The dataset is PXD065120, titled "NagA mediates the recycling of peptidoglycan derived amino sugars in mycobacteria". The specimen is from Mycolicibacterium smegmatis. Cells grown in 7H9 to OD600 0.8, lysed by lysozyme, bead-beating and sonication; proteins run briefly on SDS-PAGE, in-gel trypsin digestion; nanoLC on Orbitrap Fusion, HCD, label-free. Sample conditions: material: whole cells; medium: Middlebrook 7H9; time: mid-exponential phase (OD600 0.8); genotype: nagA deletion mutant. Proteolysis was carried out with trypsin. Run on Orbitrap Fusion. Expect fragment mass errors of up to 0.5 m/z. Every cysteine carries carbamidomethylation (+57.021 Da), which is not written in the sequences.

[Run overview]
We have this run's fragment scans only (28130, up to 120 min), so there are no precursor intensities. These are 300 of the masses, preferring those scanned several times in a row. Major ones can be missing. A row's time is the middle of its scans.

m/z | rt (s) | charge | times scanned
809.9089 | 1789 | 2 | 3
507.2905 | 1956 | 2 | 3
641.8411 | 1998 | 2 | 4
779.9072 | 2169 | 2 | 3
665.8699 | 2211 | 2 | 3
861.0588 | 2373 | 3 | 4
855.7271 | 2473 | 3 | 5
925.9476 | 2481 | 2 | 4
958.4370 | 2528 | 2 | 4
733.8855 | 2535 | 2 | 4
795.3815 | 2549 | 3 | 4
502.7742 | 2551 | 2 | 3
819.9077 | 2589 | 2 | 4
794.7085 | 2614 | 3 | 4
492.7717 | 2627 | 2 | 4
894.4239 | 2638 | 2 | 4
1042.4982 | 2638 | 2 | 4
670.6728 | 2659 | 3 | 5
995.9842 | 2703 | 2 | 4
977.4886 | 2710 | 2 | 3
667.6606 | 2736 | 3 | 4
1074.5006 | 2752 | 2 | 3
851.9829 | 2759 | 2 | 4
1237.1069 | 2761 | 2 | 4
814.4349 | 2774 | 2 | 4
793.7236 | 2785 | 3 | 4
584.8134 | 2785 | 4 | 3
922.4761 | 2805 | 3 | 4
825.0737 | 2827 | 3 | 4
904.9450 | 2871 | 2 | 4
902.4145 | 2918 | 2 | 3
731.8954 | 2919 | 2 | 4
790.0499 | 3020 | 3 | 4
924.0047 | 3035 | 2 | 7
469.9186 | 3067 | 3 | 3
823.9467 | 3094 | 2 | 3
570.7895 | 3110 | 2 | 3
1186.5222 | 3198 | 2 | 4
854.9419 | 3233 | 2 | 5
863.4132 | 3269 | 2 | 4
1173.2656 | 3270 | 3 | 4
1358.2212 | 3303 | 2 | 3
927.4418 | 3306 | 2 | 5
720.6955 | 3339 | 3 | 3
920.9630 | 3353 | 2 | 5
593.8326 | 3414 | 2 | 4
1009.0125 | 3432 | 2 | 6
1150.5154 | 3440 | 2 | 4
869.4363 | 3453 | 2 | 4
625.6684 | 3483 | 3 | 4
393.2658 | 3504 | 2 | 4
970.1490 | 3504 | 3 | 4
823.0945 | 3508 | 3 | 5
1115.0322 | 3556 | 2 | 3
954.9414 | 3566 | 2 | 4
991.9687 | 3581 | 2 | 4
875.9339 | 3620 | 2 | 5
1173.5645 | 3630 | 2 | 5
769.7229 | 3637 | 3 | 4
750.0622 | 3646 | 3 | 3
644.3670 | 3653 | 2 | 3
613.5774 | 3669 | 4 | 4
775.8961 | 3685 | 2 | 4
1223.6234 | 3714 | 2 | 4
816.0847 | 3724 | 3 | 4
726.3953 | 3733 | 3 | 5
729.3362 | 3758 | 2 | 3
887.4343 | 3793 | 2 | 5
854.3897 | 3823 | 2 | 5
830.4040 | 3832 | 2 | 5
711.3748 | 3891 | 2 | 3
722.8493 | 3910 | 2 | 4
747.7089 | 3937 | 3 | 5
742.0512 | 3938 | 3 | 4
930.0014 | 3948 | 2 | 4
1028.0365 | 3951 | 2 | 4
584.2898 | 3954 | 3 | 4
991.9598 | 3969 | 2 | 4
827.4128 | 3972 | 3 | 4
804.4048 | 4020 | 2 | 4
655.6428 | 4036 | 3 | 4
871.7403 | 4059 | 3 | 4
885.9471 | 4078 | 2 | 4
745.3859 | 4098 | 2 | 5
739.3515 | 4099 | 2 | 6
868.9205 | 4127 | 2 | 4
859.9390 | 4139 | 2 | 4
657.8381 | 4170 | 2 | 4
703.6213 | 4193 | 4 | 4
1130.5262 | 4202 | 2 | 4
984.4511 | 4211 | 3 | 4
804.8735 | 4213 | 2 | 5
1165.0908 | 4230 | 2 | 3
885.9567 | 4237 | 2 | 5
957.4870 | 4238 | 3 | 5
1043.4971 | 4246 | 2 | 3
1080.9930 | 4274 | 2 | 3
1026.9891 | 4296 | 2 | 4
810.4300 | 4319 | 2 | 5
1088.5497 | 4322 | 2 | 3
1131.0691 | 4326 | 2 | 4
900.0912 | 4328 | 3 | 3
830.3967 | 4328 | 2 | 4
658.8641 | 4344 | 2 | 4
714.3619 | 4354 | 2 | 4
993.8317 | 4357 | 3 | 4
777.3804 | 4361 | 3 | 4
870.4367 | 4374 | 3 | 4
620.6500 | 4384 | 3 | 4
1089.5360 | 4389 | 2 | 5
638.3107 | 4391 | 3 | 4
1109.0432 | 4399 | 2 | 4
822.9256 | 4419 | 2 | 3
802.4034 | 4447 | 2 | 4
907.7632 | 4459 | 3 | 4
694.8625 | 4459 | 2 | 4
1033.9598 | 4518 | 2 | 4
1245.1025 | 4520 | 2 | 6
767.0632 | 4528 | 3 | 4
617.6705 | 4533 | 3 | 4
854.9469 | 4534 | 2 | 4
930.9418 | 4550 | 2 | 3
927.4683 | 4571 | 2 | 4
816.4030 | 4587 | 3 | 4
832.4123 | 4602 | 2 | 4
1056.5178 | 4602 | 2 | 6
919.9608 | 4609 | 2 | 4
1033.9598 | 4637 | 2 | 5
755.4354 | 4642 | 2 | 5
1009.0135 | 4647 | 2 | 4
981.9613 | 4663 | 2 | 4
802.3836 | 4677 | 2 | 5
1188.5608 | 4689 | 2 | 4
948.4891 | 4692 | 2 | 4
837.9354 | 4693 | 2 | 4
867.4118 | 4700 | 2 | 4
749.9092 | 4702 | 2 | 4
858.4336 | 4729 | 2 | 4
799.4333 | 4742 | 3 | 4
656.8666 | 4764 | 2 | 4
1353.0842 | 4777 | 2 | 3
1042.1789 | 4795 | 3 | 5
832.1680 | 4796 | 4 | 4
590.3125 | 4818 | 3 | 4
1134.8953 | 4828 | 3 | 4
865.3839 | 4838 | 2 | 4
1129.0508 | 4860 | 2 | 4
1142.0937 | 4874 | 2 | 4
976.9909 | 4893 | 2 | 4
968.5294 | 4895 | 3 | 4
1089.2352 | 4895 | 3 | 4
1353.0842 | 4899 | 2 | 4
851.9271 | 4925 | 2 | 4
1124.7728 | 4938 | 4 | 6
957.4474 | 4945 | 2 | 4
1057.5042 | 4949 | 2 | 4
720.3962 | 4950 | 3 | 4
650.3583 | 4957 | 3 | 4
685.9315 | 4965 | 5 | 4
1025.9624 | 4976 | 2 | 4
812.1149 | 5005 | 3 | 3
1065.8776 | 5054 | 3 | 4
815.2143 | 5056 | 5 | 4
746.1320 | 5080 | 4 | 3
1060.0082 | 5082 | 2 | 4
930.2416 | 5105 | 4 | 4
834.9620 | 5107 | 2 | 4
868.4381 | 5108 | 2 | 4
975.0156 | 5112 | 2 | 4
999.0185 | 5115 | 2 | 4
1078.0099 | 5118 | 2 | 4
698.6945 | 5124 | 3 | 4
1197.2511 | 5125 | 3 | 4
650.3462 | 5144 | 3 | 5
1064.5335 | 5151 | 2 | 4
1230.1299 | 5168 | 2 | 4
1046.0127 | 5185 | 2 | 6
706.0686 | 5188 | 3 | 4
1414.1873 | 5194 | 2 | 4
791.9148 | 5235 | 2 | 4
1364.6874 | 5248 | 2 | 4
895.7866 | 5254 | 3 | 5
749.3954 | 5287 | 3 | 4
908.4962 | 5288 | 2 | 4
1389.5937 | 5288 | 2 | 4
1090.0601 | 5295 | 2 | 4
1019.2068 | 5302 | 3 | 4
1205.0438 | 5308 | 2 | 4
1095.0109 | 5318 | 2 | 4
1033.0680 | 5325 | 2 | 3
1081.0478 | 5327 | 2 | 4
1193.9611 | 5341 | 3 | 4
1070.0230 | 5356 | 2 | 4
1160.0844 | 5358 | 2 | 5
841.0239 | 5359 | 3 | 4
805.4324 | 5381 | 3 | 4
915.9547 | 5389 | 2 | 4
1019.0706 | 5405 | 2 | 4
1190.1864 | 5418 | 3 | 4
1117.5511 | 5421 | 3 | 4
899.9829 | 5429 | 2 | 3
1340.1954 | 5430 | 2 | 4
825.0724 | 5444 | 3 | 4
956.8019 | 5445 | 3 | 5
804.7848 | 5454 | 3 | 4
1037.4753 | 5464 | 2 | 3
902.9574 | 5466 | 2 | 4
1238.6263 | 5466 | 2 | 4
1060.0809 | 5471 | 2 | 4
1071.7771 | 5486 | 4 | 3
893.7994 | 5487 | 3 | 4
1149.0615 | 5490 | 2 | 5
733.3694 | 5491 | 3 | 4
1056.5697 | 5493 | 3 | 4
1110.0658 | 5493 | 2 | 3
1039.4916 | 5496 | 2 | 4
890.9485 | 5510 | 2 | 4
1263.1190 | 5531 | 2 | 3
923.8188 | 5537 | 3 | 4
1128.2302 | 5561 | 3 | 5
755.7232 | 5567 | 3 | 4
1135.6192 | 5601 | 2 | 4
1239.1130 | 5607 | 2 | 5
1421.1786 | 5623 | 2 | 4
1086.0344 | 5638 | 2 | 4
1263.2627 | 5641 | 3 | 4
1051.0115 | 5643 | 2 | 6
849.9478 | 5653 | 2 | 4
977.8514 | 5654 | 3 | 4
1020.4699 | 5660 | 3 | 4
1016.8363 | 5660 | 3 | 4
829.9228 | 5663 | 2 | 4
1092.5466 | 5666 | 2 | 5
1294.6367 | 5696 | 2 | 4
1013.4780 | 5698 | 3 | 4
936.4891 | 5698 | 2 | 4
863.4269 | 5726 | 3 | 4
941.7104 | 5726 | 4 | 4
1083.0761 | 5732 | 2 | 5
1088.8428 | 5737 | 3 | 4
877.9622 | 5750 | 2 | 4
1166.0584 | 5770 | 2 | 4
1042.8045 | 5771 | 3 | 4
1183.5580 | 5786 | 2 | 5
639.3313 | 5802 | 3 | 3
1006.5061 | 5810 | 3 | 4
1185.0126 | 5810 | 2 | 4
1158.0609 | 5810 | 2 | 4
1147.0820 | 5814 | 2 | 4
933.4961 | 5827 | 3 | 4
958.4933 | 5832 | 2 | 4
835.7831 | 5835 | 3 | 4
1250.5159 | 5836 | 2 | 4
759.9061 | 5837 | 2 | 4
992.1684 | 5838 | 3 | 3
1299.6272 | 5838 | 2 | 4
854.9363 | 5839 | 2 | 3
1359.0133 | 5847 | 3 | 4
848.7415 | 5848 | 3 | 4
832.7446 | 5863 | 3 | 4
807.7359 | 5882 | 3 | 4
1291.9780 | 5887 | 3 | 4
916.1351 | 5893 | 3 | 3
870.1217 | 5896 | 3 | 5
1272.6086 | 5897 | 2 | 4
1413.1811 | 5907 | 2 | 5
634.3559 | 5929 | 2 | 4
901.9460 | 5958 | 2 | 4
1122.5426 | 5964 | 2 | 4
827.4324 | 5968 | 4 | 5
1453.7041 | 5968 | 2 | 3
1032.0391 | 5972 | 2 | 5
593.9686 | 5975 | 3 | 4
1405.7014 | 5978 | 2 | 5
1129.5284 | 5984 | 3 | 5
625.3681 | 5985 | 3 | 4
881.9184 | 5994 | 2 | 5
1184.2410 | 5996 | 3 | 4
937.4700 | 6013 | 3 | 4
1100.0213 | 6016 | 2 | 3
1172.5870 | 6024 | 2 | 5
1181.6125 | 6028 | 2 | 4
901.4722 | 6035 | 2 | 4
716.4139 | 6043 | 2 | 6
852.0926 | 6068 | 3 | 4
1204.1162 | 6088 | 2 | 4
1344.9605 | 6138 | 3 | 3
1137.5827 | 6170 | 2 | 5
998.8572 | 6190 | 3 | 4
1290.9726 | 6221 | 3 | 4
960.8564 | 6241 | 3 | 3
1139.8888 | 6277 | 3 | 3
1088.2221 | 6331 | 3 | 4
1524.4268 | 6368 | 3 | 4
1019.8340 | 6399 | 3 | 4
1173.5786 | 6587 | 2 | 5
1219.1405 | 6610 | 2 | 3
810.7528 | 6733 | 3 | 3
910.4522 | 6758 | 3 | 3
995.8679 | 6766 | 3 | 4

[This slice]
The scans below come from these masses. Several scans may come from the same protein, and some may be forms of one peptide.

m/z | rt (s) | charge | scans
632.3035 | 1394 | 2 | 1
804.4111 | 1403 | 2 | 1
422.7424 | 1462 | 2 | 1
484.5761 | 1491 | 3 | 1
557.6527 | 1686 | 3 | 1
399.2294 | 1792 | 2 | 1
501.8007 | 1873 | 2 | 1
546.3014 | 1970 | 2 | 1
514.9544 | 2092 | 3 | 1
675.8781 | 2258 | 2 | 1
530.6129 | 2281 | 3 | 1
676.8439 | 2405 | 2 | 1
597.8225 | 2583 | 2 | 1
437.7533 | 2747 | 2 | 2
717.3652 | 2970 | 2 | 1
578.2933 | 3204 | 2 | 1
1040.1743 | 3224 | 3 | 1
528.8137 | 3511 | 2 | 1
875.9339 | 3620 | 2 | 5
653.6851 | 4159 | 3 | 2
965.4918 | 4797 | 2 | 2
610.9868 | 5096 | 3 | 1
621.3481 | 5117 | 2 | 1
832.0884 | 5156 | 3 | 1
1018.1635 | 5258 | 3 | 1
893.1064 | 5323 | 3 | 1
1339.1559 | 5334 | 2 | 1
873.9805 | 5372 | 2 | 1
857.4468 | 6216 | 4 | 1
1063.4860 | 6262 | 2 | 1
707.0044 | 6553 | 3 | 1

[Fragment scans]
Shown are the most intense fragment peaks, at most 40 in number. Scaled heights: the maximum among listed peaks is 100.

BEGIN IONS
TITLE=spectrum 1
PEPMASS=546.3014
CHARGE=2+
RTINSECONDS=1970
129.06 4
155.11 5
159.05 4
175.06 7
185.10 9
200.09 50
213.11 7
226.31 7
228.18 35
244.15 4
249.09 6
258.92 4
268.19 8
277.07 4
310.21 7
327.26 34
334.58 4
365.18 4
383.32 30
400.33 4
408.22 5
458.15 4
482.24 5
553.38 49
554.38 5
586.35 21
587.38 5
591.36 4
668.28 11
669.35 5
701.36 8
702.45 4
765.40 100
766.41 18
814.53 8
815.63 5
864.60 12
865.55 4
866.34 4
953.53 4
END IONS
Interpretation: NLVPDAGHLR (99%)
Source protein: Tetratricopeptide TPR_2 (MSMEI_3492, I7FER1)
Identified fragments: 175.06: y_1, 482.24: y_4, 553.38: y_5, 668.28: y_6, 765.40: y_7, 383.32: y_7^2, 864.60: y_8, 228.18: b_2, 327.26: b_3, 408.22: y_3-NH3, 310.21: b_3-NH3, 200.09: a_2, 554.38: y_5 iso1, 669.35: y_6 iso1, 766.41: y_7 iso1, 865.55: y_8 iso1

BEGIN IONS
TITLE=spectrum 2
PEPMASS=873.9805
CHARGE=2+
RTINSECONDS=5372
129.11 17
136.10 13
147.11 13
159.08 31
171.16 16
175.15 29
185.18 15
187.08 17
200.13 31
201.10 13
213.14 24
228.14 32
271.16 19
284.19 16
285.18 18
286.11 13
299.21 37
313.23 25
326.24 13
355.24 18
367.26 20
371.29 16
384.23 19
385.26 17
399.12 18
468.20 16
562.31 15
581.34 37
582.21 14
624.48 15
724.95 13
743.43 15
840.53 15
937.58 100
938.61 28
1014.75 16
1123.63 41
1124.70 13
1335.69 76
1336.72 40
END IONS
Interpretation: VAGALPDWPTGTPPVLR (99%)
Source protein: isochorismate synthase (entC, I7G5C0)
Identified fragments: 175.15: y_1, 581.34: y_5, 840.53: y_8, 937.58: y_9, 1123.63: y_10, 562.31: y_10^2, 1335.69: y_12, 724.95: y_13^2, 171.16: b_2, 228.14: b_3, 299.21: b_4, 624.48: b_7, 200.13: a_3, 384.23: a_5, 271.16: a_4 or y_2-NH3, 159.08: W immonium, 582.21: y_5 iso1, 938.61: y_9 iso1, 1124.70: y_10 iso1, 1336.72: y_12 iso1

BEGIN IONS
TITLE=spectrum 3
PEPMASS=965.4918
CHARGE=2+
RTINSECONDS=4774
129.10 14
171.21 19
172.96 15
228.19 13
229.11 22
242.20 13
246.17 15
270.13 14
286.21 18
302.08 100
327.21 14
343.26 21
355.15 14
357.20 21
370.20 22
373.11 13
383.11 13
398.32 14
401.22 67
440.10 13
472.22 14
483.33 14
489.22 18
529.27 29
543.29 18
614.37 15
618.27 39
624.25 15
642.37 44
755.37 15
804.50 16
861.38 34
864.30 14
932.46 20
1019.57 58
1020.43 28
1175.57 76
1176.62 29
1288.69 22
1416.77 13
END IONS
Interpretation: DGEVIGAIGVSAGSVEQDVK (99%)
Source protein: Protein glcG (MSMEI_1507, I7F8U3)
Identified fragments: 246.17: y_2, 489.22: y_4, 618.27: y_5, 804.50: y_7, 861.38: y_8, 932.46: y_9, 1019.57: y_10, 1175.57: y_12, 1288.69: y_13, 1416.77: y_15, 172.96: b_2, 302.08: b_3, 401.22: b_4, 642.37: b_7, 755.37: b_8, 129.10: y_1-H2O, 228.19: y_2-H2O, 229.11: y_2-NH3, 343.26: y_3-H2O, 472.22: y_4-NH3, 383.11: b_4-H2O, 624.25: b_7-H2O, 373.11: a_4, 543.29: a_6, 614.37: a_7, 1020.43: y_10 iso1, 1176.62: y_12 iso1

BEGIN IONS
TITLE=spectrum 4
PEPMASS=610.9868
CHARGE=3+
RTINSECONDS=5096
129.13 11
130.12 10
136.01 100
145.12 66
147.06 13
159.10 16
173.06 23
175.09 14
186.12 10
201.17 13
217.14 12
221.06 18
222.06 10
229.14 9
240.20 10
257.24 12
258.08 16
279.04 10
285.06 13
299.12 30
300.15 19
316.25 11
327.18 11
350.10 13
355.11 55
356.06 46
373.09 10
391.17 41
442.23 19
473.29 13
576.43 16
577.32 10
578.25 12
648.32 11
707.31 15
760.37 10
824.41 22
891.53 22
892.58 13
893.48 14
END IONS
Interpretation: TAYYDAAALMLAGKPFK (90%)
Source protein: Acyl-CoA dehydrogenase FadE19 (MSMEI_4598, I7GDZ5)
Identified fragments: 147.06: y_1, 391.17: y_3, 576.43: y_5, 891.53: y_8, 173.06: b_2, 129.13: y_1-H2O, 145.12: a_2, 760.37: y_7 or b_15-H2O^2, 136.01: Y immonium, 892.58: y_8 iso1

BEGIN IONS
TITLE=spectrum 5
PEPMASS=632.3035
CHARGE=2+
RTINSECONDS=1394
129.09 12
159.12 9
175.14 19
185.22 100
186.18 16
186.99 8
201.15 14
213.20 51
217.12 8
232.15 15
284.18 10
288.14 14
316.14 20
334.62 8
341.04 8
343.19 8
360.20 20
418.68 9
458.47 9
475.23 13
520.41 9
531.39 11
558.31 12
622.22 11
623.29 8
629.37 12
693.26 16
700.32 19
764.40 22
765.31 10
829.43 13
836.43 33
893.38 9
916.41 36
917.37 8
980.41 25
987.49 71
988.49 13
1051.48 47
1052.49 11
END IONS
Interpretation: LVASEAAM[Oxidation]DNAR (99%)
Source protein: Acyl-CoA dehydrogenase FadE19 (MSMEI_4598, I7GDZ5)
Identified fragments: 175.14: y_1, 360.20: y_3, 475.23: y_4, 622.22: y_5, 693.26: y_6, 764.40: y_7, 893.38: y_8, 980.41: y_9, 1051.48: y_10, 213.20: b_2, 284.18: b_3, 185.22: a_2, 765.31: y_7 iso1, 1052.49: y_10 iso1

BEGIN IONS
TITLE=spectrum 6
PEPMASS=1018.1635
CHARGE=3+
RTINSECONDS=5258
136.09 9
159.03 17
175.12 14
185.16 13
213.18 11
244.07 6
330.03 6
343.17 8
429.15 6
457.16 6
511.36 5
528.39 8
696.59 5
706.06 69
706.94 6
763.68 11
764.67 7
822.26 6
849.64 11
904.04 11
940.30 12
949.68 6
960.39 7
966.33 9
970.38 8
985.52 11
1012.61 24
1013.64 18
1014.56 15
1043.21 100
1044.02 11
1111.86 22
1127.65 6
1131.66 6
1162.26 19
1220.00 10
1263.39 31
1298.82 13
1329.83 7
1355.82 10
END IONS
Interpretation: VGWNASDTHPLSFDDVRVPEENLLGER (90%)
Source protein: Acyl-CoA dehydrogenase FadE19 (MSMEI_4598, I7GDZ5)
Identified fragments: 175.12: y_1, 706.06: y_12^2, 763.68: y_13^2, 1043.21: y_18^2, 1162.26: y_20^2, 1220.00: y_21^2, 1263.39: y_22^2, 1298.82: y_23^2, 1355.82: y_24^2, 966.33: y_25^3, 343.17: b_3, 528.39: b_5, 822.26: b_15^2, 949.68: b_17^2, 511.36: b_5-NH3, 429.15: a_4, 940.30: b_17-H2O^2 or a_9, 985.52: y_26^3 or y_17-H2O^2, 1111.86: y_19^2 or b_20^2, 1012.61: precursor-H2O^3, 159.03: W immonium

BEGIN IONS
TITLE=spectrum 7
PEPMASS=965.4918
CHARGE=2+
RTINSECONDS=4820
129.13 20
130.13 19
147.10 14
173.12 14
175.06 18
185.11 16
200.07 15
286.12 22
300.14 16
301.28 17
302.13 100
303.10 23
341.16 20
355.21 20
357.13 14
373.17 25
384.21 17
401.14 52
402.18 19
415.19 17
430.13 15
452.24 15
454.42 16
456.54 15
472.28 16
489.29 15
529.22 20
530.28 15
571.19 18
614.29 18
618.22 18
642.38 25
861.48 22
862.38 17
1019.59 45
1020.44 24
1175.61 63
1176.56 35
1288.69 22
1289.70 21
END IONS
Same precursor as scan 3. Shared peaks include scan 3's b_4, b_7, y_4, y_5, y_8, y_10, y_12 and y_13.
Interpretation: DGEVIGAIGVSAGSVEQDVK (99%)
Source protein: Protein glcG (MSMEI_1507, I7F8U3)
Identified fragments: 147.10: y_1, 489.29: y_4, 618.22: y_5, 861.48: y_8, 1019.59: y_10, 1175.61: y_12, 1288.69: y_13, 173.12: b_2, 302.13: b_3, 401.14: b_4, 571.19: b_6, 642.38: b_7, 129.13: y_1-H2O, 472.28: y_4-NH3, 373.17: a_4, 614.29: a_7, 402.18: b_4 iso1, 1020.44: y_10 iso1, 1176.56: y_12 iso1, 1289.70: y_13 iso1

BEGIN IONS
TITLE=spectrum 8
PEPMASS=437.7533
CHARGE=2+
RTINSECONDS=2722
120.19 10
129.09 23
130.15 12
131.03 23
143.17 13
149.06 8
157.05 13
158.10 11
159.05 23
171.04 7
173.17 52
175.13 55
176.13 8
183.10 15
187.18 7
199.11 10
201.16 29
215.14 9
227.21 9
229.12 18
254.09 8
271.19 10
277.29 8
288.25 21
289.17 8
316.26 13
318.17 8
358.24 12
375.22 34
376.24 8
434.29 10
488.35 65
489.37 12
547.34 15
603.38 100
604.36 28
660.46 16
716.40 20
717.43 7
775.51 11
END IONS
Interpretation: ASIDISIR (99%)
Source protein: Protein glcG (MSMEI_1507, I7F8U3)
Identified fragments: 175.13: y_1, 288.25: y_2, 375.22: y_3, 488.35: y_4, 603.38: y_5, 716.40: y_6, 159.05: b_2, 157.05: y_1-H2O, 271.19: y_2-NH3, 358.24: y_3-NH3, 254.09: b_3-H2O, 131.03: a_2, 376.24: y_3 iso1, 489.37: y_4 iso1, 604.36: y_5 iso1, 717.43: y_6 iso1

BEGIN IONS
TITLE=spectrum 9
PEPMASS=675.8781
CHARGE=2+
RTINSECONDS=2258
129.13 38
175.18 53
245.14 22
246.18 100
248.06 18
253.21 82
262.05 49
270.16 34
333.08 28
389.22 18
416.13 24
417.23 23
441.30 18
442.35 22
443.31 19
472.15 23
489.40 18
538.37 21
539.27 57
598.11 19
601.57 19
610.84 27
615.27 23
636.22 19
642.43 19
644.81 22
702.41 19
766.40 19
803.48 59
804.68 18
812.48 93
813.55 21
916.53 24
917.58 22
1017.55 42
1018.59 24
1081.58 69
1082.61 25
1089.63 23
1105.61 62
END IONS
Interpretation: LRPGDAVGLPEAR (99%)
Source protein: Pirin-like protein (MSMEI_0208, I7G2N8)
Identified fragments: 175.18: y_1, 246.18: y_2, 472.15: y_4, 642.43: y_6, 812.48: y_8, 1081.58: y_11, 270.16: b_2, 539.27: b_5, 766.40: b_8, 1105.61: b_11, 253.21: b_2-NH3, 813.55: y_8 iso1, 1082.61: y_11 iso1

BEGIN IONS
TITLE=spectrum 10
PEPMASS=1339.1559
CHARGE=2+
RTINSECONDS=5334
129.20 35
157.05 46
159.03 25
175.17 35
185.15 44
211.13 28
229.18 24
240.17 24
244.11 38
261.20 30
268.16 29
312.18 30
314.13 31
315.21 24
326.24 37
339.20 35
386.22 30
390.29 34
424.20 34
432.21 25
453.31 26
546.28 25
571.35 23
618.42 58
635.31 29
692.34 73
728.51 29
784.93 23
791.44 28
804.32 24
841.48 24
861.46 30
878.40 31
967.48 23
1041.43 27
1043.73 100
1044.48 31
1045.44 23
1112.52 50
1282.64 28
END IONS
Interpretation: ALEYDPGLAAAHWGIAYSVGPNYNK (99%)
Source protein: Tetratricopeptide TPR_2 (MSMEI_3492, I7FER1)
Identified fragments: 261.20: y_2, 424.20: y_3, 635.31: y_5, 692.34: y_6, 791.44: y_7, 878.40: y_8, 1041.43: y_9, 1112.52: y_10, 1282.64: y_12, 1043.73: y_20^2, 185.15: b_2, 314.13: b_3, 244.11: y_2-NH3, 841.48: b_8-H2O, 157.05: a_2, 159.03: W immonium

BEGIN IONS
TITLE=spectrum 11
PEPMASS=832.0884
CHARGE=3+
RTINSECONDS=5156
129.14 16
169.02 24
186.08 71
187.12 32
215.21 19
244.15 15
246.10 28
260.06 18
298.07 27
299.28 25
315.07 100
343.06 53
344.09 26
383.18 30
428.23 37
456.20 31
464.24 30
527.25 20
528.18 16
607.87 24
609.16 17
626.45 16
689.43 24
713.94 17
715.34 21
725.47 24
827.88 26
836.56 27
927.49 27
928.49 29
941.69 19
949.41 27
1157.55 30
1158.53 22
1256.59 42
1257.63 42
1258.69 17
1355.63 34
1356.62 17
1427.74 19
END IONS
Interpretation: ANEIGQPMNIAVVDDGGHLVAFAR (99%)
Source protein: Protein glcG (MSMEI_1507, I7F8U3)
Identified fragments: 246.10: y_2, 464.24: y_4, 927.49: y_9, 1157.55: y_11, 1256.59: y_12, 1355.63: y_13, 713.94: y_14^2, 827.88: y_16^2, 941.69: y_18^2, 186.08: b_2, 315.07: b_3, 428.23: b_4, 169.02: b_2-NH3, 298.07: b_3-NH3, 1158.53: y_11 iso1, 1356.62: y_13 iso1

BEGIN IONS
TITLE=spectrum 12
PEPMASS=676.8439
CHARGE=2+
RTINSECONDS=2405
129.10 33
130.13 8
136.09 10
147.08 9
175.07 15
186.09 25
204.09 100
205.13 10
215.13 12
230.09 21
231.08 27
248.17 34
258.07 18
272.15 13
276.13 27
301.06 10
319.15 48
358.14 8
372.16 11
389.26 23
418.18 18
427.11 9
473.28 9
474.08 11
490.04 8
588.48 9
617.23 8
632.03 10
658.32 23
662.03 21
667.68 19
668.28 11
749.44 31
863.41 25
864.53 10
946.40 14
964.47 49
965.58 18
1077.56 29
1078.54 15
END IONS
Interpretation: QFITNSGTDITR (99%)
Source protein: Acyl-CoA dehydrogenase FadE19 (MSMEI_4598, I7GDZ5)
Identified fragments: 175.07: y_1, 749.44: y_7, 863.41: y_8, 964.47: y_9, 372.16: b_3-NH3, 473.28: b_4-NH3, 946.40: b_9-H2O, 248.17: a_2, 258.07: b_2-H2O or y_2-H2O, 276.13: y_2 or b_2, 389.26: y_3 or b_3, 1077.56: y_10 or b_10, 667.68: precursor-H2O^2, 864.53: y_8 iso1, 965.58: y_9 iso1

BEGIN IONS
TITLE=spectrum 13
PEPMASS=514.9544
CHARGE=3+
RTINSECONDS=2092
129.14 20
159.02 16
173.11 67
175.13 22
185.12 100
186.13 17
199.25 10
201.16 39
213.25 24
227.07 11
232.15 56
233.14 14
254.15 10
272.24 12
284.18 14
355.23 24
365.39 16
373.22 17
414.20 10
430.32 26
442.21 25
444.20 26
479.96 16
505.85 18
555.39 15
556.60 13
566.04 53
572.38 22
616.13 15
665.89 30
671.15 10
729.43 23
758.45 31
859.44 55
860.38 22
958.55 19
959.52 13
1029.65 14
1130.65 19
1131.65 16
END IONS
Interpretation: LVTVTAVTGEKPDGR (99%)
Source protein: Acyl-CoA dehydrogenase FadE19 (MSMEI_4598, I7GDZ5)
Identified fragments: 175.13: y_1, 232.15: y_2, 444.20: y_4, 572.38: y_5, 758.45: y_7, 859.44: y_8, 430.32: y_8^2, 958.55: y_9, 479.96: y_9^2, 1029.65: y_10, 1130.65: y_11, 566.04: y_11^2, 665.89: y_13^2, 213.25: b_2, 555.39: y_5-NH3, 185.12: a_2, 860.38: y_8 iso1, 959.52: y_9 iso1, 1131.65: y_11 iso1

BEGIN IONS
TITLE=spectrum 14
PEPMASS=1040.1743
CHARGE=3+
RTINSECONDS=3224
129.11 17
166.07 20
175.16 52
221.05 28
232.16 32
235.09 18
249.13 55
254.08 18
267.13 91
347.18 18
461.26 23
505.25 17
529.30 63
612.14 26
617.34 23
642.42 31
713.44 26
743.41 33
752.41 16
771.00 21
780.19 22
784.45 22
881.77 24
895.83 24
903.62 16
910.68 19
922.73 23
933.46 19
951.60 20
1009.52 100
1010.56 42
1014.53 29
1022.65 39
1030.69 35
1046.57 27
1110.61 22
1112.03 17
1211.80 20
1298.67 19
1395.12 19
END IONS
Interpretation: EHPGVLHLYIHTM[Oxidation]EM[Oxidation]STTPQAALPAADR (90%)
Source protein: Tetratricopeptide TPR_2 (MSMEI_3492, I7FER1)
Identified fragments: 175.16: y_1, 529.30: y_5, 642.42: y_6, 713.44: y_7, 784.45: y_8, 1009.52: y_10, 505.25: y_10^2, 1110.61: y_11, 1211.80: y_12, 1298.67: y_13, 951.60: y_26^3, 267.13: b_2, 1046.57: b_9, 249.13: b_2-H2O, 347.18: b_3-NH3, 752.41: b_7-H2O, 1010.56: y_10 iso1

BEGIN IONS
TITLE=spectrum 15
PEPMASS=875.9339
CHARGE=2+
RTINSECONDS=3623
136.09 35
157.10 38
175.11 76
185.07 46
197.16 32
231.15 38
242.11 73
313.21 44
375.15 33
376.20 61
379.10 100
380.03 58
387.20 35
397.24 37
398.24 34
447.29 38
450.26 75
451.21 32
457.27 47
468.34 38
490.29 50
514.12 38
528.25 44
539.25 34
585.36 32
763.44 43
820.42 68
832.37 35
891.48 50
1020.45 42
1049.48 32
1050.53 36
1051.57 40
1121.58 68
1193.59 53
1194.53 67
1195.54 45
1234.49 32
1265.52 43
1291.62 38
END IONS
Interpretation: ALGAFGLTEAGGGSDAGATK (99%)
Source protein: Acyl-CoA dehydrogenase FadE19 (MSMEI_4598, I7GDZ5)
Identified fragments: 376.20: y_4, 447.29: y_5, 763.44: y_9, 820.42: y_10, 891.48: y_11, 1020.45: y_12, 1121.58: y_13, 1234.49: y_14, 1291.62: y_15, 185.07: b_2, 242.11: b_3, 313.21: b_4, 157.10: a_2

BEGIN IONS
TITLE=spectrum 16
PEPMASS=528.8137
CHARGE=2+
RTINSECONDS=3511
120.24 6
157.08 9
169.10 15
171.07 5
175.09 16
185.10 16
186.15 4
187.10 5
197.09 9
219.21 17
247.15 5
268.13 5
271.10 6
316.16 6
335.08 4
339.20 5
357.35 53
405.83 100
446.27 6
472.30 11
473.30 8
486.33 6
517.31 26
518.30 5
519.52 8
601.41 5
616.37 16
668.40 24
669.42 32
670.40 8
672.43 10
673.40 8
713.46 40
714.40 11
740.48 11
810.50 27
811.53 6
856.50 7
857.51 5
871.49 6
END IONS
Interpretation: FVPPVAALSR (99%)
Source protein: 3-phosphoshikimate 1-carboxyvinyltransferase (aroA, I7FZ07)
Identified fragments: 175.09: y_1, 446.27: y_4, 517.31: y_5, 616.37: y_6, 713.46: y_7, 357.35: y_7^2, 810.50: y_8, 405.83: y_8^2, 247.15: b_2, 157.08: y_1-H2O, 219.21: a_2, 316.16: a_3, 518.30: y_5 iso1, 714.40: y_7 iso1, 811.53: y_8 iso1

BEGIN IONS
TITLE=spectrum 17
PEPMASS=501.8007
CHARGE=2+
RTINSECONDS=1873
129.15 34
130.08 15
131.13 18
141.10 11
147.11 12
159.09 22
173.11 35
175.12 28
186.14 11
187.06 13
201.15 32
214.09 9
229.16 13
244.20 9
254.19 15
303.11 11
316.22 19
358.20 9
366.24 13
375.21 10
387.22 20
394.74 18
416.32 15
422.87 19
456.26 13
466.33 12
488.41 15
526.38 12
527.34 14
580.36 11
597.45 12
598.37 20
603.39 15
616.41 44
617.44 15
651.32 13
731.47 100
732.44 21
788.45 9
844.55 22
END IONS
Against scan 8, the neutral mass is about 128.09 Da heavier. Recurring here: scan 8's b_2. Shifted by that mass: that scan's y_1 to 303.11 (y_2 here), y_2 to 416.32 (y_3 here), y_4 to 616.41 (y_5 here), y_5 to 731.47 (y_6 here), y_6 to 844.55 (y_7 here).
Interpretation: ASIDISIRK (99%)
Source protein: Protein glcG (MSMEI_1507, I7F8U3)
Identified fragments: 147.11: y_1, 303.11: y_2, 416.32: y_3, 616.41: y_5, 731.47: y_6, 366.24: y_6^2, 844.55: y_7, 422.87: y_7^2, 466.33: y_8^2, 159.09: b_2, 387.22: b_4, 129.15: y_1-H2O, 141.10: b_2-H2O, 254.19: b_3-H2O, 131.13: a_2, 244.20: a_3, 617.44: y_5 iso1, 732.44: y_6 iso1

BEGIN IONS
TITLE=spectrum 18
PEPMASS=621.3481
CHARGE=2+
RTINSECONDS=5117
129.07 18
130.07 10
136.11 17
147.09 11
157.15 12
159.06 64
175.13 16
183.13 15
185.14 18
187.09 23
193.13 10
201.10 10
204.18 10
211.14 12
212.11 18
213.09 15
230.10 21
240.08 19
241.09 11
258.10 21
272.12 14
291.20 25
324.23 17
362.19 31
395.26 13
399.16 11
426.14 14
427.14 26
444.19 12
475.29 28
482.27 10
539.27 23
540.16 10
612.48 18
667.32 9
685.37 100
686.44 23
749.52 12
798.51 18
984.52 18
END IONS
Interpretation: QEWLPLLASGK (99%)
Source protein: Acyl-CoA dehydrogenase FadE19 (MSMEI_4598, I7GDZ5)
Identified fragments: 147.09: y_1, 204.18: y_2, 291.20: y_3, 362.19: y_4, 475.29: y_5, 685.37: y_7, 798.51: y_8, 984.52: y_9, 258.10: b_2, 444.19: b_3, 129.07: y_1-H2O, 187.09: y_2-NH3, 240.08: b_2-H2O, 426.14: b_3-H2O, 427.14: b_3-NH3, 539.27: b_4-H2O, 230.10: a_2, 612.48: precursor-H2O^2, 159.06: W immonium, 686.44: y_7 iso1

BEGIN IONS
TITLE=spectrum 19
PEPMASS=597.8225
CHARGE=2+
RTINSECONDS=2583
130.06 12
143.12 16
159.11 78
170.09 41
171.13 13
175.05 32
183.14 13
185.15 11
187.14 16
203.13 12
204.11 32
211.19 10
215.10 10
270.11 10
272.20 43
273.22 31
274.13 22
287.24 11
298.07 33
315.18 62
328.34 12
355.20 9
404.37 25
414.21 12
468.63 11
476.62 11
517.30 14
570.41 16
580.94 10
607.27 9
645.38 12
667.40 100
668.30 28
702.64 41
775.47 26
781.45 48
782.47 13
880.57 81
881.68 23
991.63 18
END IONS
Interpretation: WQVNPGPVAAR (99%)
Source protein: 3-phosphoshikimate 1-carboxyvinyltransferase (aroA, I7FZ07)
Identified fragments: 175.05: y_1, 570.41: y_6, 667.40: y_7, 781.45: y_8, 880.57: y_9, 315.18: b_2, 414.21: b_3, 991.63: y_10-NH3, 298.07: b_2-NH3, 607.27: b_5-H2O, 287.24: a_2, 668.30: y_7 iso1, 782.47: y_8 iso1, 881.68: y_9 iso1

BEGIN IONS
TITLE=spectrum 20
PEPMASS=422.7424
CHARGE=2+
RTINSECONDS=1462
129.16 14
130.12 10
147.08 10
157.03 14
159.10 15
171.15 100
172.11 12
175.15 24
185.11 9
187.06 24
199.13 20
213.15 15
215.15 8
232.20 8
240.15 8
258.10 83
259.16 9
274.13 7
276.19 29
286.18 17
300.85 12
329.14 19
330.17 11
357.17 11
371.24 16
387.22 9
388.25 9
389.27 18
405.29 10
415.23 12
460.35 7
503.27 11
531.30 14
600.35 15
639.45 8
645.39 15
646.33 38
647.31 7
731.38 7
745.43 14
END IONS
Interpretation: VVDAAIEK (99%)
Source protein: Protein glcG (MSMEI_1507, I7F8U3)
Identified fragments: 147.08: y_1, 276.19: y_2, 389.27: y_3, 460.35: y_4, 531.30: y_5, 646.33: y_6, 745.43: y_7, 199.13: b_2, 129.16: y_1-H2O, 258.10: y_2-H2O, 371.24: y_3-H2O, 171.15: a_2, 286.18: a_3, 357.17: a_4, 647.31: y_6 iso1

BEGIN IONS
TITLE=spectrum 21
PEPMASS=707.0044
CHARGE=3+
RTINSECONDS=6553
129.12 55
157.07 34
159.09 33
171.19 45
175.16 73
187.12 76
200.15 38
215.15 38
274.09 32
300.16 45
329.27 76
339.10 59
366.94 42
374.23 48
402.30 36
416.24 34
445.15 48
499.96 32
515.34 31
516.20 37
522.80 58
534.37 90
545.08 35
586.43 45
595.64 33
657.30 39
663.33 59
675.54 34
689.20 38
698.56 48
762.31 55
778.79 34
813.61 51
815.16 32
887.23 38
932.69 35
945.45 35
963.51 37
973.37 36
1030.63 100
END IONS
Interpretation: TLPDFPSMWVDMLAGEPGR (90%)
Source protein: 3-phosphoshikimate 1-carboxyvinyltransferase (aroA, I7FZ07)
Identified fragments: 175.16: y_1, 329.27: y_3, 515.34: y_5, 586.43: y_6, 945.45: y_9, 522.80: y_10^2, 215.15: b_2, 973.37: b_18^2, 187.12: a_2, 159.09: W immonium

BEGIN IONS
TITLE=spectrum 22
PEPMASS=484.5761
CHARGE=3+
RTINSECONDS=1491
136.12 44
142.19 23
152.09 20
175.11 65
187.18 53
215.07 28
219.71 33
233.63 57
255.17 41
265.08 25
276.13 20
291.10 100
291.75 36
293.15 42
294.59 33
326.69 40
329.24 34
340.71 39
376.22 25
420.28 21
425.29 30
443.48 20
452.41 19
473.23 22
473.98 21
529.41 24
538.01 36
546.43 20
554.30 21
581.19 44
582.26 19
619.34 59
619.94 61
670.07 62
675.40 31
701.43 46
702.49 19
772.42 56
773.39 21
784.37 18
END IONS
Interpretation: RGDHDVAFEHLR (99%)
Source protein: Tetratricopeptide TPR_2 (MSMEI_3492, I7FER1)
Identified fragments: 175.11: y_1, 425.29: y_3, 554.30: y_4, 701.43: y_5, 772.42: y_6, 619.94: y_10^2, 329.24: b_3, 233.63: b_4^2, 581.19: b_5, 340.71: b_6^2, 376.22: b_7^2, 291.10: b_5^2 or y_7^3, 582.26: b_5 iso1, 702.49: y_5 iso1, 773.39: y_6 iso1

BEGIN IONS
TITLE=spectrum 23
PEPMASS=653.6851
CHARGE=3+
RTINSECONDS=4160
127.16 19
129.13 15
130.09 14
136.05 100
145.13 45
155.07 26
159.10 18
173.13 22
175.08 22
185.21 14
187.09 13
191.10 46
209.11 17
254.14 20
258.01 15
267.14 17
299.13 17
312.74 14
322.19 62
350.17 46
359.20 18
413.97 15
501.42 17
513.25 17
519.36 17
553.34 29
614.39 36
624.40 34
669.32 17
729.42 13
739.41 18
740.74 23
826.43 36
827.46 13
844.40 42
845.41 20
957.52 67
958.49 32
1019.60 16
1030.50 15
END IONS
Relative to scan 4, this peptide measures about 128.09 Da heavier. Recurring here: scan 4's b_2. Moved by the same mass: scan 4's y_3 to 519.36 (y_4 here), y_8 to 1019.60 (y_9 here).
Interpretation: TAYYDAAALMLAGKPFKK (90%)
Source protein: Acyl-CoA dehydrogenase FadE19 (MSMEI_4598, I7GDZ5)
Identified fragments: 519.36: y_4, 1019.60: y_9, 173.13: b_2, 614.39: b_5, 129.13: y_1-H2O, 155.07: b_2-H2O, 145.13: a_2, 501.42: y_4-H2O or y_9-H2O^2, 136.05: Y immonium

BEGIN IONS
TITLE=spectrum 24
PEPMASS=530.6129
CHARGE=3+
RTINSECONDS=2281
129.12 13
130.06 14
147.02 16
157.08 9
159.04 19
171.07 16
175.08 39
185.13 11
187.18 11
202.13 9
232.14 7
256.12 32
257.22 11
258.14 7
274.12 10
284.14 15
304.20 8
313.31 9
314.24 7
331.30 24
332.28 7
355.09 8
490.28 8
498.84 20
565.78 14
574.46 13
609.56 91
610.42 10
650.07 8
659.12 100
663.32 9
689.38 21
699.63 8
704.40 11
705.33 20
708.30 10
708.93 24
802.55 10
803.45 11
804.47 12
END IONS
Interpretation: SSVVSNLSAVEADRR (99%)
Source protein: Tetratricopeptide TPR_2 (MSMEI_3492, I7FER1)
Identified fragments: 331.30: y_2, 565.78: y_10^2, 609.56: y_11^2, 659.12: y_12^2, 274.12: b_3, 574.46: b_6, 313.31: y_2-H2O, 650.07: y_12-H2O^2, 256.12: b_3-H2O, 147.02: a_2, 157.08: b_2-H2O or y_1-H2O, 175.08: y_1 or b_2, 699.63: b_14-H2O^2 or y_13-H2O^2, 708.30: b_14^2 or y_13^2

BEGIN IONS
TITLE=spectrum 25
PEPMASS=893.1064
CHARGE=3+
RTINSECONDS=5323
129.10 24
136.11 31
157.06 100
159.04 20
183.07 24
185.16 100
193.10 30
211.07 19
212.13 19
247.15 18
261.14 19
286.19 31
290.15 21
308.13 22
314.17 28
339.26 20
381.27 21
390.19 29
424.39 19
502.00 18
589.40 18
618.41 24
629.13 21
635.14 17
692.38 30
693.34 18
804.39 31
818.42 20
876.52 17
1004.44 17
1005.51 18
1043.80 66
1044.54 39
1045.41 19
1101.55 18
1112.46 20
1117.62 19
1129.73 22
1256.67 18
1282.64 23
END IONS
Same neutral mass as scan 10, at another charge and at about the same time. Recurring here: scan 10's b_2, b_3, y_2, y_3, y_6, y_10, y_12 and y_20^2.
Interpretation: ALEYDPGLAAAHWGIAYSVGPNYNK (90%)
Source protein: Tetratricopeptide TPR_2 (MSMEI_3492, I7FER1)
Identified fragments: 261.14: y_2, 424.39: y_3, 692.38: y_6, 1112.46: y_10, 1282.64: y_12, 1043.80: y_20^2, 185.16: b_2, 314.17: b_3, 129.10: y_1-H2O, 157.06: a_2, 286.19: a_3, 1044.54: a_11, 136.11: Y immonium, 159.04: W immonium, 693.34: y_6 iso1

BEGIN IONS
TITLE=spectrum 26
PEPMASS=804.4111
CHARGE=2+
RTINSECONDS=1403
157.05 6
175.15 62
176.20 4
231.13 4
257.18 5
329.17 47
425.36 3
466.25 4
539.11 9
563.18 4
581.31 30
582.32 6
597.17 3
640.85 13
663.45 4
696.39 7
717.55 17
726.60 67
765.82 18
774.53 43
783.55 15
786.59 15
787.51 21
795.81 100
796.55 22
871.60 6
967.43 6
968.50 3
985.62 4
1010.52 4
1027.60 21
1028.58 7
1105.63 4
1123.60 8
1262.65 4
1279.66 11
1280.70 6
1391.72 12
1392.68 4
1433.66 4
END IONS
Interpretation: RGDHDVAFEHLRR (99%)
Source protein: Tetratricopeptide TPR_2 (MSMEI_3492, I7FER1)
Identified fragments: 175.15: y_1, 1027.60: y_8, 1279.66: y_10, 726.60: y_12^2, 329.17: b_3, 466.25: b_4, 157.05: y_1-H2O, 1262.65: y_10-NH3, 563.18: b_5-H2O, 663.45: b_6-NH3, 581.31: b_5 or y_4, 717.55: b_12^2 or y_12-H2O^2, 795.81: precursor-H2O^2, 1028.58: y_8 iso1, 1280.70: y_10 iso1

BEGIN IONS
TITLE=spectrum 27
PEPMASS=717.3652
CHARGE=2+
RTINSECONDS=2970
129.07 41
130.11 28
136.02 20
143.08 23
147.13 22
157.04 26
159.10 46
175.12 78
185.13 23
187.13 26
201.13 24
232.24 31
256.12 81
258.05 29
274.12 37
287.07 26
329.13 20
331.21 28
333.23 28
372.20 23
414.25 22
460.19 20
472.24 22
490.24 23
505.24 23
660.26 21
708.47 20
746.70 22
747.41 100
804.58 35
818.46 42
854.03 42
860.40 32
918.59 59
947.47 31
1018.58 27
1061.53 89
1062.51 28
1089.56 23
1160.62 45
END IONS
Interpretation: SSVVSNLSAVEADR (99%)
Source protein: Tetratricopeptide TPR_2 (MSMEI_3492, I7FER1)
Identified fragments: 490.24: y_4, 660.26: y_6, 747.41: y_7, 860.40: y_8, 1061.53: y_10, 1160.62: y_11, 274.12: b_3, 460.19: b_5, 472.24: y_4-H2O, 157.04: b_2-H2O, 256.12: b_3-H2O, 147.13: a_2, 175.12: y_1 or b_2, 708.47: precursor-H2O^2, 1062.51: y_10 iso1

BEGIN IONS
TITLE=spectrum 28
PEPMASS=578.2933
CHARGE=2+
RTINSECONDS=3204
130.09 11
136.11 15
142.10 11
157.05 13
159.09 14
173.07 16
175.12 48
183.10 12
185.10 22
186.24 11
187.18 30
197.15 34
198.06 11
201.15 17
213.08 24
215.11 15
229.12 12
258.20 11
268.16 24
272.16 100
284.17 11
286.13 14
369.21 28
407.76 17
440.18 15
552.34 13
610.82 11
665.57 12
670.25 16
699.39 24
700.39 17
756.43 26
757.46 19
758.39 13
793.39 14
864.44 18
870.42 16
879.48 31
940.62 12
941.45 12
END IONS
Interpretation: LTAEAPWDPR (99%)
Source protein: isochorismate synthase (entC, I7G5C0)
Identified fragments: 175.12: y_1, 272.16: y_2, 670.25: y_5, 870.42: y_7, 941.45: y_8, 215.11: b_2, 286.13: b_3, 157.05: y_1-H2O, 369.21: y_3-H2O, 197.15: b_2-H2O, 268.16: b_3-H2O, 187.18: a_2, 258.20: a_3, 159.09: W immonium

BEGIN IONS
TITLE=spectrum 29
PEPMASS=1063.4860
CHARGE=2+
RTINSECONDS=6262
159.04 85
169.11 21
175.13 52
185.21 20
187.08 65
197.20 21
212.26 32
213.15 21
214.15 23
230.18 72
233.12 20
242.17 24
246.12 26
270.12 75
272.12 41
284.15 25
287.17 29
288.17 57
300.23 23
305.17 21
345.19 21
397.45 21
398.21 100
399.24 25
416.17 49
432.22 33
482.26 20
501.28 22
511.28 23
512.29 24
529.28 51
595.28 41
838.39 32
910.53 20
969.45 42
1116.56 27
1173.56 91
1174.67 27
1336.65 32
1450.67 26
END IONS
Interpretation: DATQIFGGYGFMNEYSVAR (99%)
Source protein: Acyl-CoA dehydrogenase FadE19 (MSMEI_4598, I7GDZ5)
Identified fragments: 175.13: y_1, 246.12: y_2, 345.19: y_3, 432.22: y_4, 595.28: y_5, 838.39: y_7, 969.45: y_8, 1116.56: y_9, 1173.56: y_10, 1336.65: y_11, 1450.67: y_13, 187.08: b_2, 288.17: b_3, 416.17: b_4, 529.28: b_5, 169.11: b_2-H2O, 270.12: b_3-H2O, 398.21: b_4-H2O, 511.28: b_5-H2O, 512.29: b_5-NH3, 159.04: a_2, 501.28: a_5, 1174.67: y_10 iso1

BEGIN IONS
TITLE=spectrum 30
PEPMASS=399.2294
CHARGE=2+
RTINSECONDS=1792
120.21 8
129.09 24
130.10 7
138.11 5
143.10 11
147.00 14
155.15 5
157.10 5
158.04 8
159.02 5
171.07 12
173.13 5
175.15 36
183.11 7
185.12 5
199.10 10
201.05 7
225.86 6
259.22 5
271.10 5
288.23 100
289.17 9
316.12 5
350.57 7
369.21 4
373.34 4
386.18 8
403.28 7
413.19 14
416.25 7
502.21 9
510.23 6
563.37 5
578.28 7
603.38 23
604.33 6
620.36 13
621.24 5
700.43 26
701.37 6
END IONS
Interpretation: PPTVDIR (99%)
Source protein: Pirin-like protein (MSMEI_0208, I7G2N8)
Identified fragments: 175.15: y_1, 288.23: y_2, 403.28: y_3, 502.21: y_4, 603.38: y_5, 700.43: y_6, 510.23: b_5, 157.10: y_1-H2O, 158.04: y_1-NH3, 271.10: y_2-NH3, 386.18: y_3-NH3, 604.33: y_5 iso1, 701.37: y_6 iso1

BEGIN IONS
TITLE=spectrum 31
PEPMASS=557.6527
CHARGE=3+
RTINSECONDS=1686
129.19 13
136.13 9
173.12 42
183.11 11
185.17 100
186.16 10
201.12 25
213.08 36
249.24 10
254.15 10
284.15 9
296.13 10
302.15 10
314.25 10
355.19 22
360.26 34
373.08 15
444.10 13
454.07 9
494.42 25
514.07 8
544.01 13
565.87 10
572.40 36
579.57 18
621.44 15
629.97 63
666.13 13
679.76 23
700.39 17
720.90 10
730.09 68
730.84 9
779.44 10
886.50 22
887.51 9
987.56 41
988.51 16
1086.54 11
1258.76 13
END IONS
Compared with scan 13, the neutral mass is about 128.09 Da heavier. The peaks in common include that scan's b_2. Shifted by that mass: that scan's y_2 to 360.26 (y_3 here), y_4 to 572.40 (y_5 here), y_5 to 700.39 (y_6 here), y_7 to 886.50 (y_8 here), y_8 to 987.56 (y_9 here).
Interpretation: LVTVTAVTGEKPDGRK (99%)
Source protein: Acyl-CoA dehydrogenase FadE19 (MSMEI_4598, I7GDZ5)
Identified fragments: 360.26: y_3, 572.40: y_5, 700.39: y_6, 886.50: y_8, 444.10: y_8^2, 987.56: y_9, 494.42: y_9^2, 1086.54: y_10, 544.01: y_10^2, 579.57: y_11^2, 1258.76: y_12, 629.97: y_12^2, 679.76: y_13^2, 730.09: y_14^2, 779.44: y_15^2, 213.08: b_2, 314.25: b_3, 129.19: y_1-H2O, 720.90: y_14-H2O^2, 296.13: b_3-H2O, 185.17: a_2, 887.51: y_8 iso1, 988.51: y_9 iso1

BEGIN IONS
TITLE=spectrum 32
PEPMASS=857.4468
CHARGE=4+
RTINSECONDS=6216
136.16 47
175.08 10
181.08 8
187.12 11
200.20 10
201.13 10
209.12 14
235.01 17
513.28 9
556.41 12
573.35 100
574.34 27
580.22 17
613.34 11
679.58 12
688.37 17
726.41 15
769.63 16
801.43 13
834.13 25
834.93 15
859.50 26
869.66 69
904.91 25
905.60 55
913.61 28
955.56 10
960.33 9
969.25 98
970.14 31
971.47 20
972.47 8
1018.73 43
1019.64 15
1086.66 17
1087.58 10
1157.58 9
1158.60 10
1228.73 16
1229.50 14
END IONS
Interpretation: HAYGALLLEQGRVEEAAQVYAADLGLDPTLSR (99%)
Source protein: Tetratricopeptide TPR_2 (MSMEI_3492, I7FER1)
Identified fragments: 175.08: y_1, 573.35: y_5, 688.37: y_6, 801.43: y_7, 971.47: y_9, 1086.66: y_10, 1157.58: y_11, 209.12: b_2, 613.34: b_6, 726.41: b_7, 769.63: b_14^2, 834.13: b_15^2, 869.66: b_16^2, 580.22: b_16^3, 904.91: b_17^2, 969.25: b_18^2, 1018.73: b_19^2, 679.58: b_19^3, 181.08: a_2, 1228.73: y_12 or b_23^2, 136.16: Y immonium, 574.34: y_5 iso1, 972.47: y_9 iso1, 1087.58: y_10 iso1

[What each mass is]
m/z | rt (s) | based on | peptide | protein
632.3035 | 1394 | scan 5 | LVASEAAM[Oxidation]DNAR | Acyl-CoA dehydrogenase FadE19 (I7GDZ5)
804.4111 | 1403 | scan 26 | RGDHDVAFEHLRR | Tetratricopeptide TPR_2 (I7FER1)
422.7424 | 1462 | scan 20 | VVDAAIEK | Protein glcG (I7F8U3)
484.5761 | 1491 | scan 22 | RGDHDVAFEHLR | Tetratricopeptide TPR_2 (I7FER1)
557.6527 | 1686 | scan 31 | LVTVTAVTGEKPDGRK | Acyl-CoA dehydrogenase FadE19 (I7GDZ5)
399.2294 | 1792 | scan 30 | PPTVDIR | Pirin-like protein (I7G2N8)
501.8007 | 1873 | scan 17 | ASIDISIRK | Protein glcG (I7F8U3)
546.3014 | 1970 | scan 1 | NLVPDAGHLR | Tetratricopeptide TPR_2 (I7FER1)
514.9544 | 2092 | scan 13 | LVTVTAVTGEKPDGR | Acyl-CoA dehydrogenase FadE19 (I7GDZ5)
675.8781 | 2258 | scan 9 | LRPGDAVGLPEAR | Pirin-like protein (I7G2N8)
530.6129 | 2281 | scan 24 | SSVVSNLSAVEADRR | Tetratricopeptide TPR_2 (I7FER1)
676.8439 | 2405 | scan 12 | QFITNSGTDITR | Acyl-CoA dehydrogenase FadE19 (I7GDZ5)
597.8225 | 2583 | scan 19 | WQVNPGPVAAR | aroA
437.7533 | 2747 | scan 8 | ASIDISIR | Protein glcG (I7F8U3)
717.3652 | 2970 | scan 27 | SSVVSNLSAVEADR | Tetratricopeptide TPR_2 (I7FER1)
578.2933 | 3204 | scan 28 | LTAEAPWDPR | entC
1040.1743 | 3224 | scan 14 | EHPGVLHLYIHTM[Oxidation]EM[Oxidation]STTPQAALPAADR | Tetratricopeptide TPR_2 (I7FER1)
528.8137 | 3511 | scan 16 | FVPPVAALSR | aroA
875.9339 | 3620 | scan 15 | ALGAFGLTEAGGGSDAGATK | Acyl-CoA dehydrogenase FadE19 (I7GDZ5)
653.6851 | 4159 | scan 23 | TAYYDAAALMLAGKPFKK | Acyl-CoA dehydrogenase FadE19 (I7GDZ5)
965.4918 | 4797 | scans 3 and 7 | DGEVIGAIGVSAGSVEQDVK | Protein glcG (I7F8U3)
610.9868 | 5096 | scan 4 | TAYYDAAALMLAGKPFK | Acyl-CoA dehydrogenase FadE19 (I7GDZ5)
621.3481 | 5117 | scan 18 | QEWLPLLASGK | Acyl-CoA dehydrogenase FadE19 (I7GDZ5)
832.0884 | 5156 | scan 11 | ANEIGQPMNIAVVDDGGHLVAFAR | Protein glcG (I7F8U3)
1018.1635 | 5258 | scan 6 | VGWNASDTHPLSFDDVRVPEENLLGER | Acyl-CoA dehydrogenase FadE19 (I7GDZ5)
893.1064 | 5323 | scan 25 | ALEYDPGLAAAHWGIAYSVGPNYNK | Tetratricopeptide TPR_2 (I7FER1)
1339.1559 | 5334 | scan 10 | ALEYDPGLAAAHWGIAYSVGPNYNK | Tetratricopeptide TPR_2 (I7FER1)
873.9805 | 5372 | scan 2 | VAGALPDWPTGTPPVLR | entC
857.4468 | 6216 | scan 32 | HAYGALLLEQGRVEEAAQVYAADLGLDPTLSR | Tetratricopeptide TPR_2 (I7FER1)
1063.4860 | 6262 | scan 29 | DATQIFGGYGFMNEYSVAR | Acyl-CoA dehydrogenase FadE19 (I7GDZ5)
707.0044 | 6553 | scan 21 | TLPDFPSMWVDMLAGEPGR | aroA

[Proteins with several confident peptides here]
- Scans 1, 10, 14, 22, 24, 25, 26, 27 and 32: 8 peptides of Tetratricopeptide TPR_2 (MSMEI_3492, I7FER1). These scans cover residues 69-93, 220-247, 250-259, 274-288, 450-462 and 484-515 of its 577 residues.
- Scans 2 and 28: 2 peptides of isochorismate synthase (entC, I7G5C0). These scans cover residues 68-84 and 124-133 of its 367 residues.
- Scans 3, 7, 8, 11, 17 and 20: 5 peptides of Protein glcG (MSMEI_1507, I7F8U3). These scans cover residues 12-43, 50-58 and 104-123 of its 132 residues.
- Scans 4, 5, 6, 12, 13, 15, 18, 23, 29 and 31: 10 peptides of Acyl-CoA dehydrogenase FadE19 (MSMEI_4598, I7GDZ5). These scans cover residues 113-143, 160-187, 210-236, 305-322 and 329-359 of its 387 residues.
- Scans 9 and 30: 2 peptides of Pirin-like protein (MSMEI_0208, I7G2N8). These scans cover residues 2-8 and 170-182 of its 238 residues.
- Scans 16, 19 and 21: 3 peptides of 3-phosphoshikimate 1-carboxyvinyltransferase (aroA, I7FZ07). These scans cover residues 117-126, 238-248 and 427-445 of its 449 residues.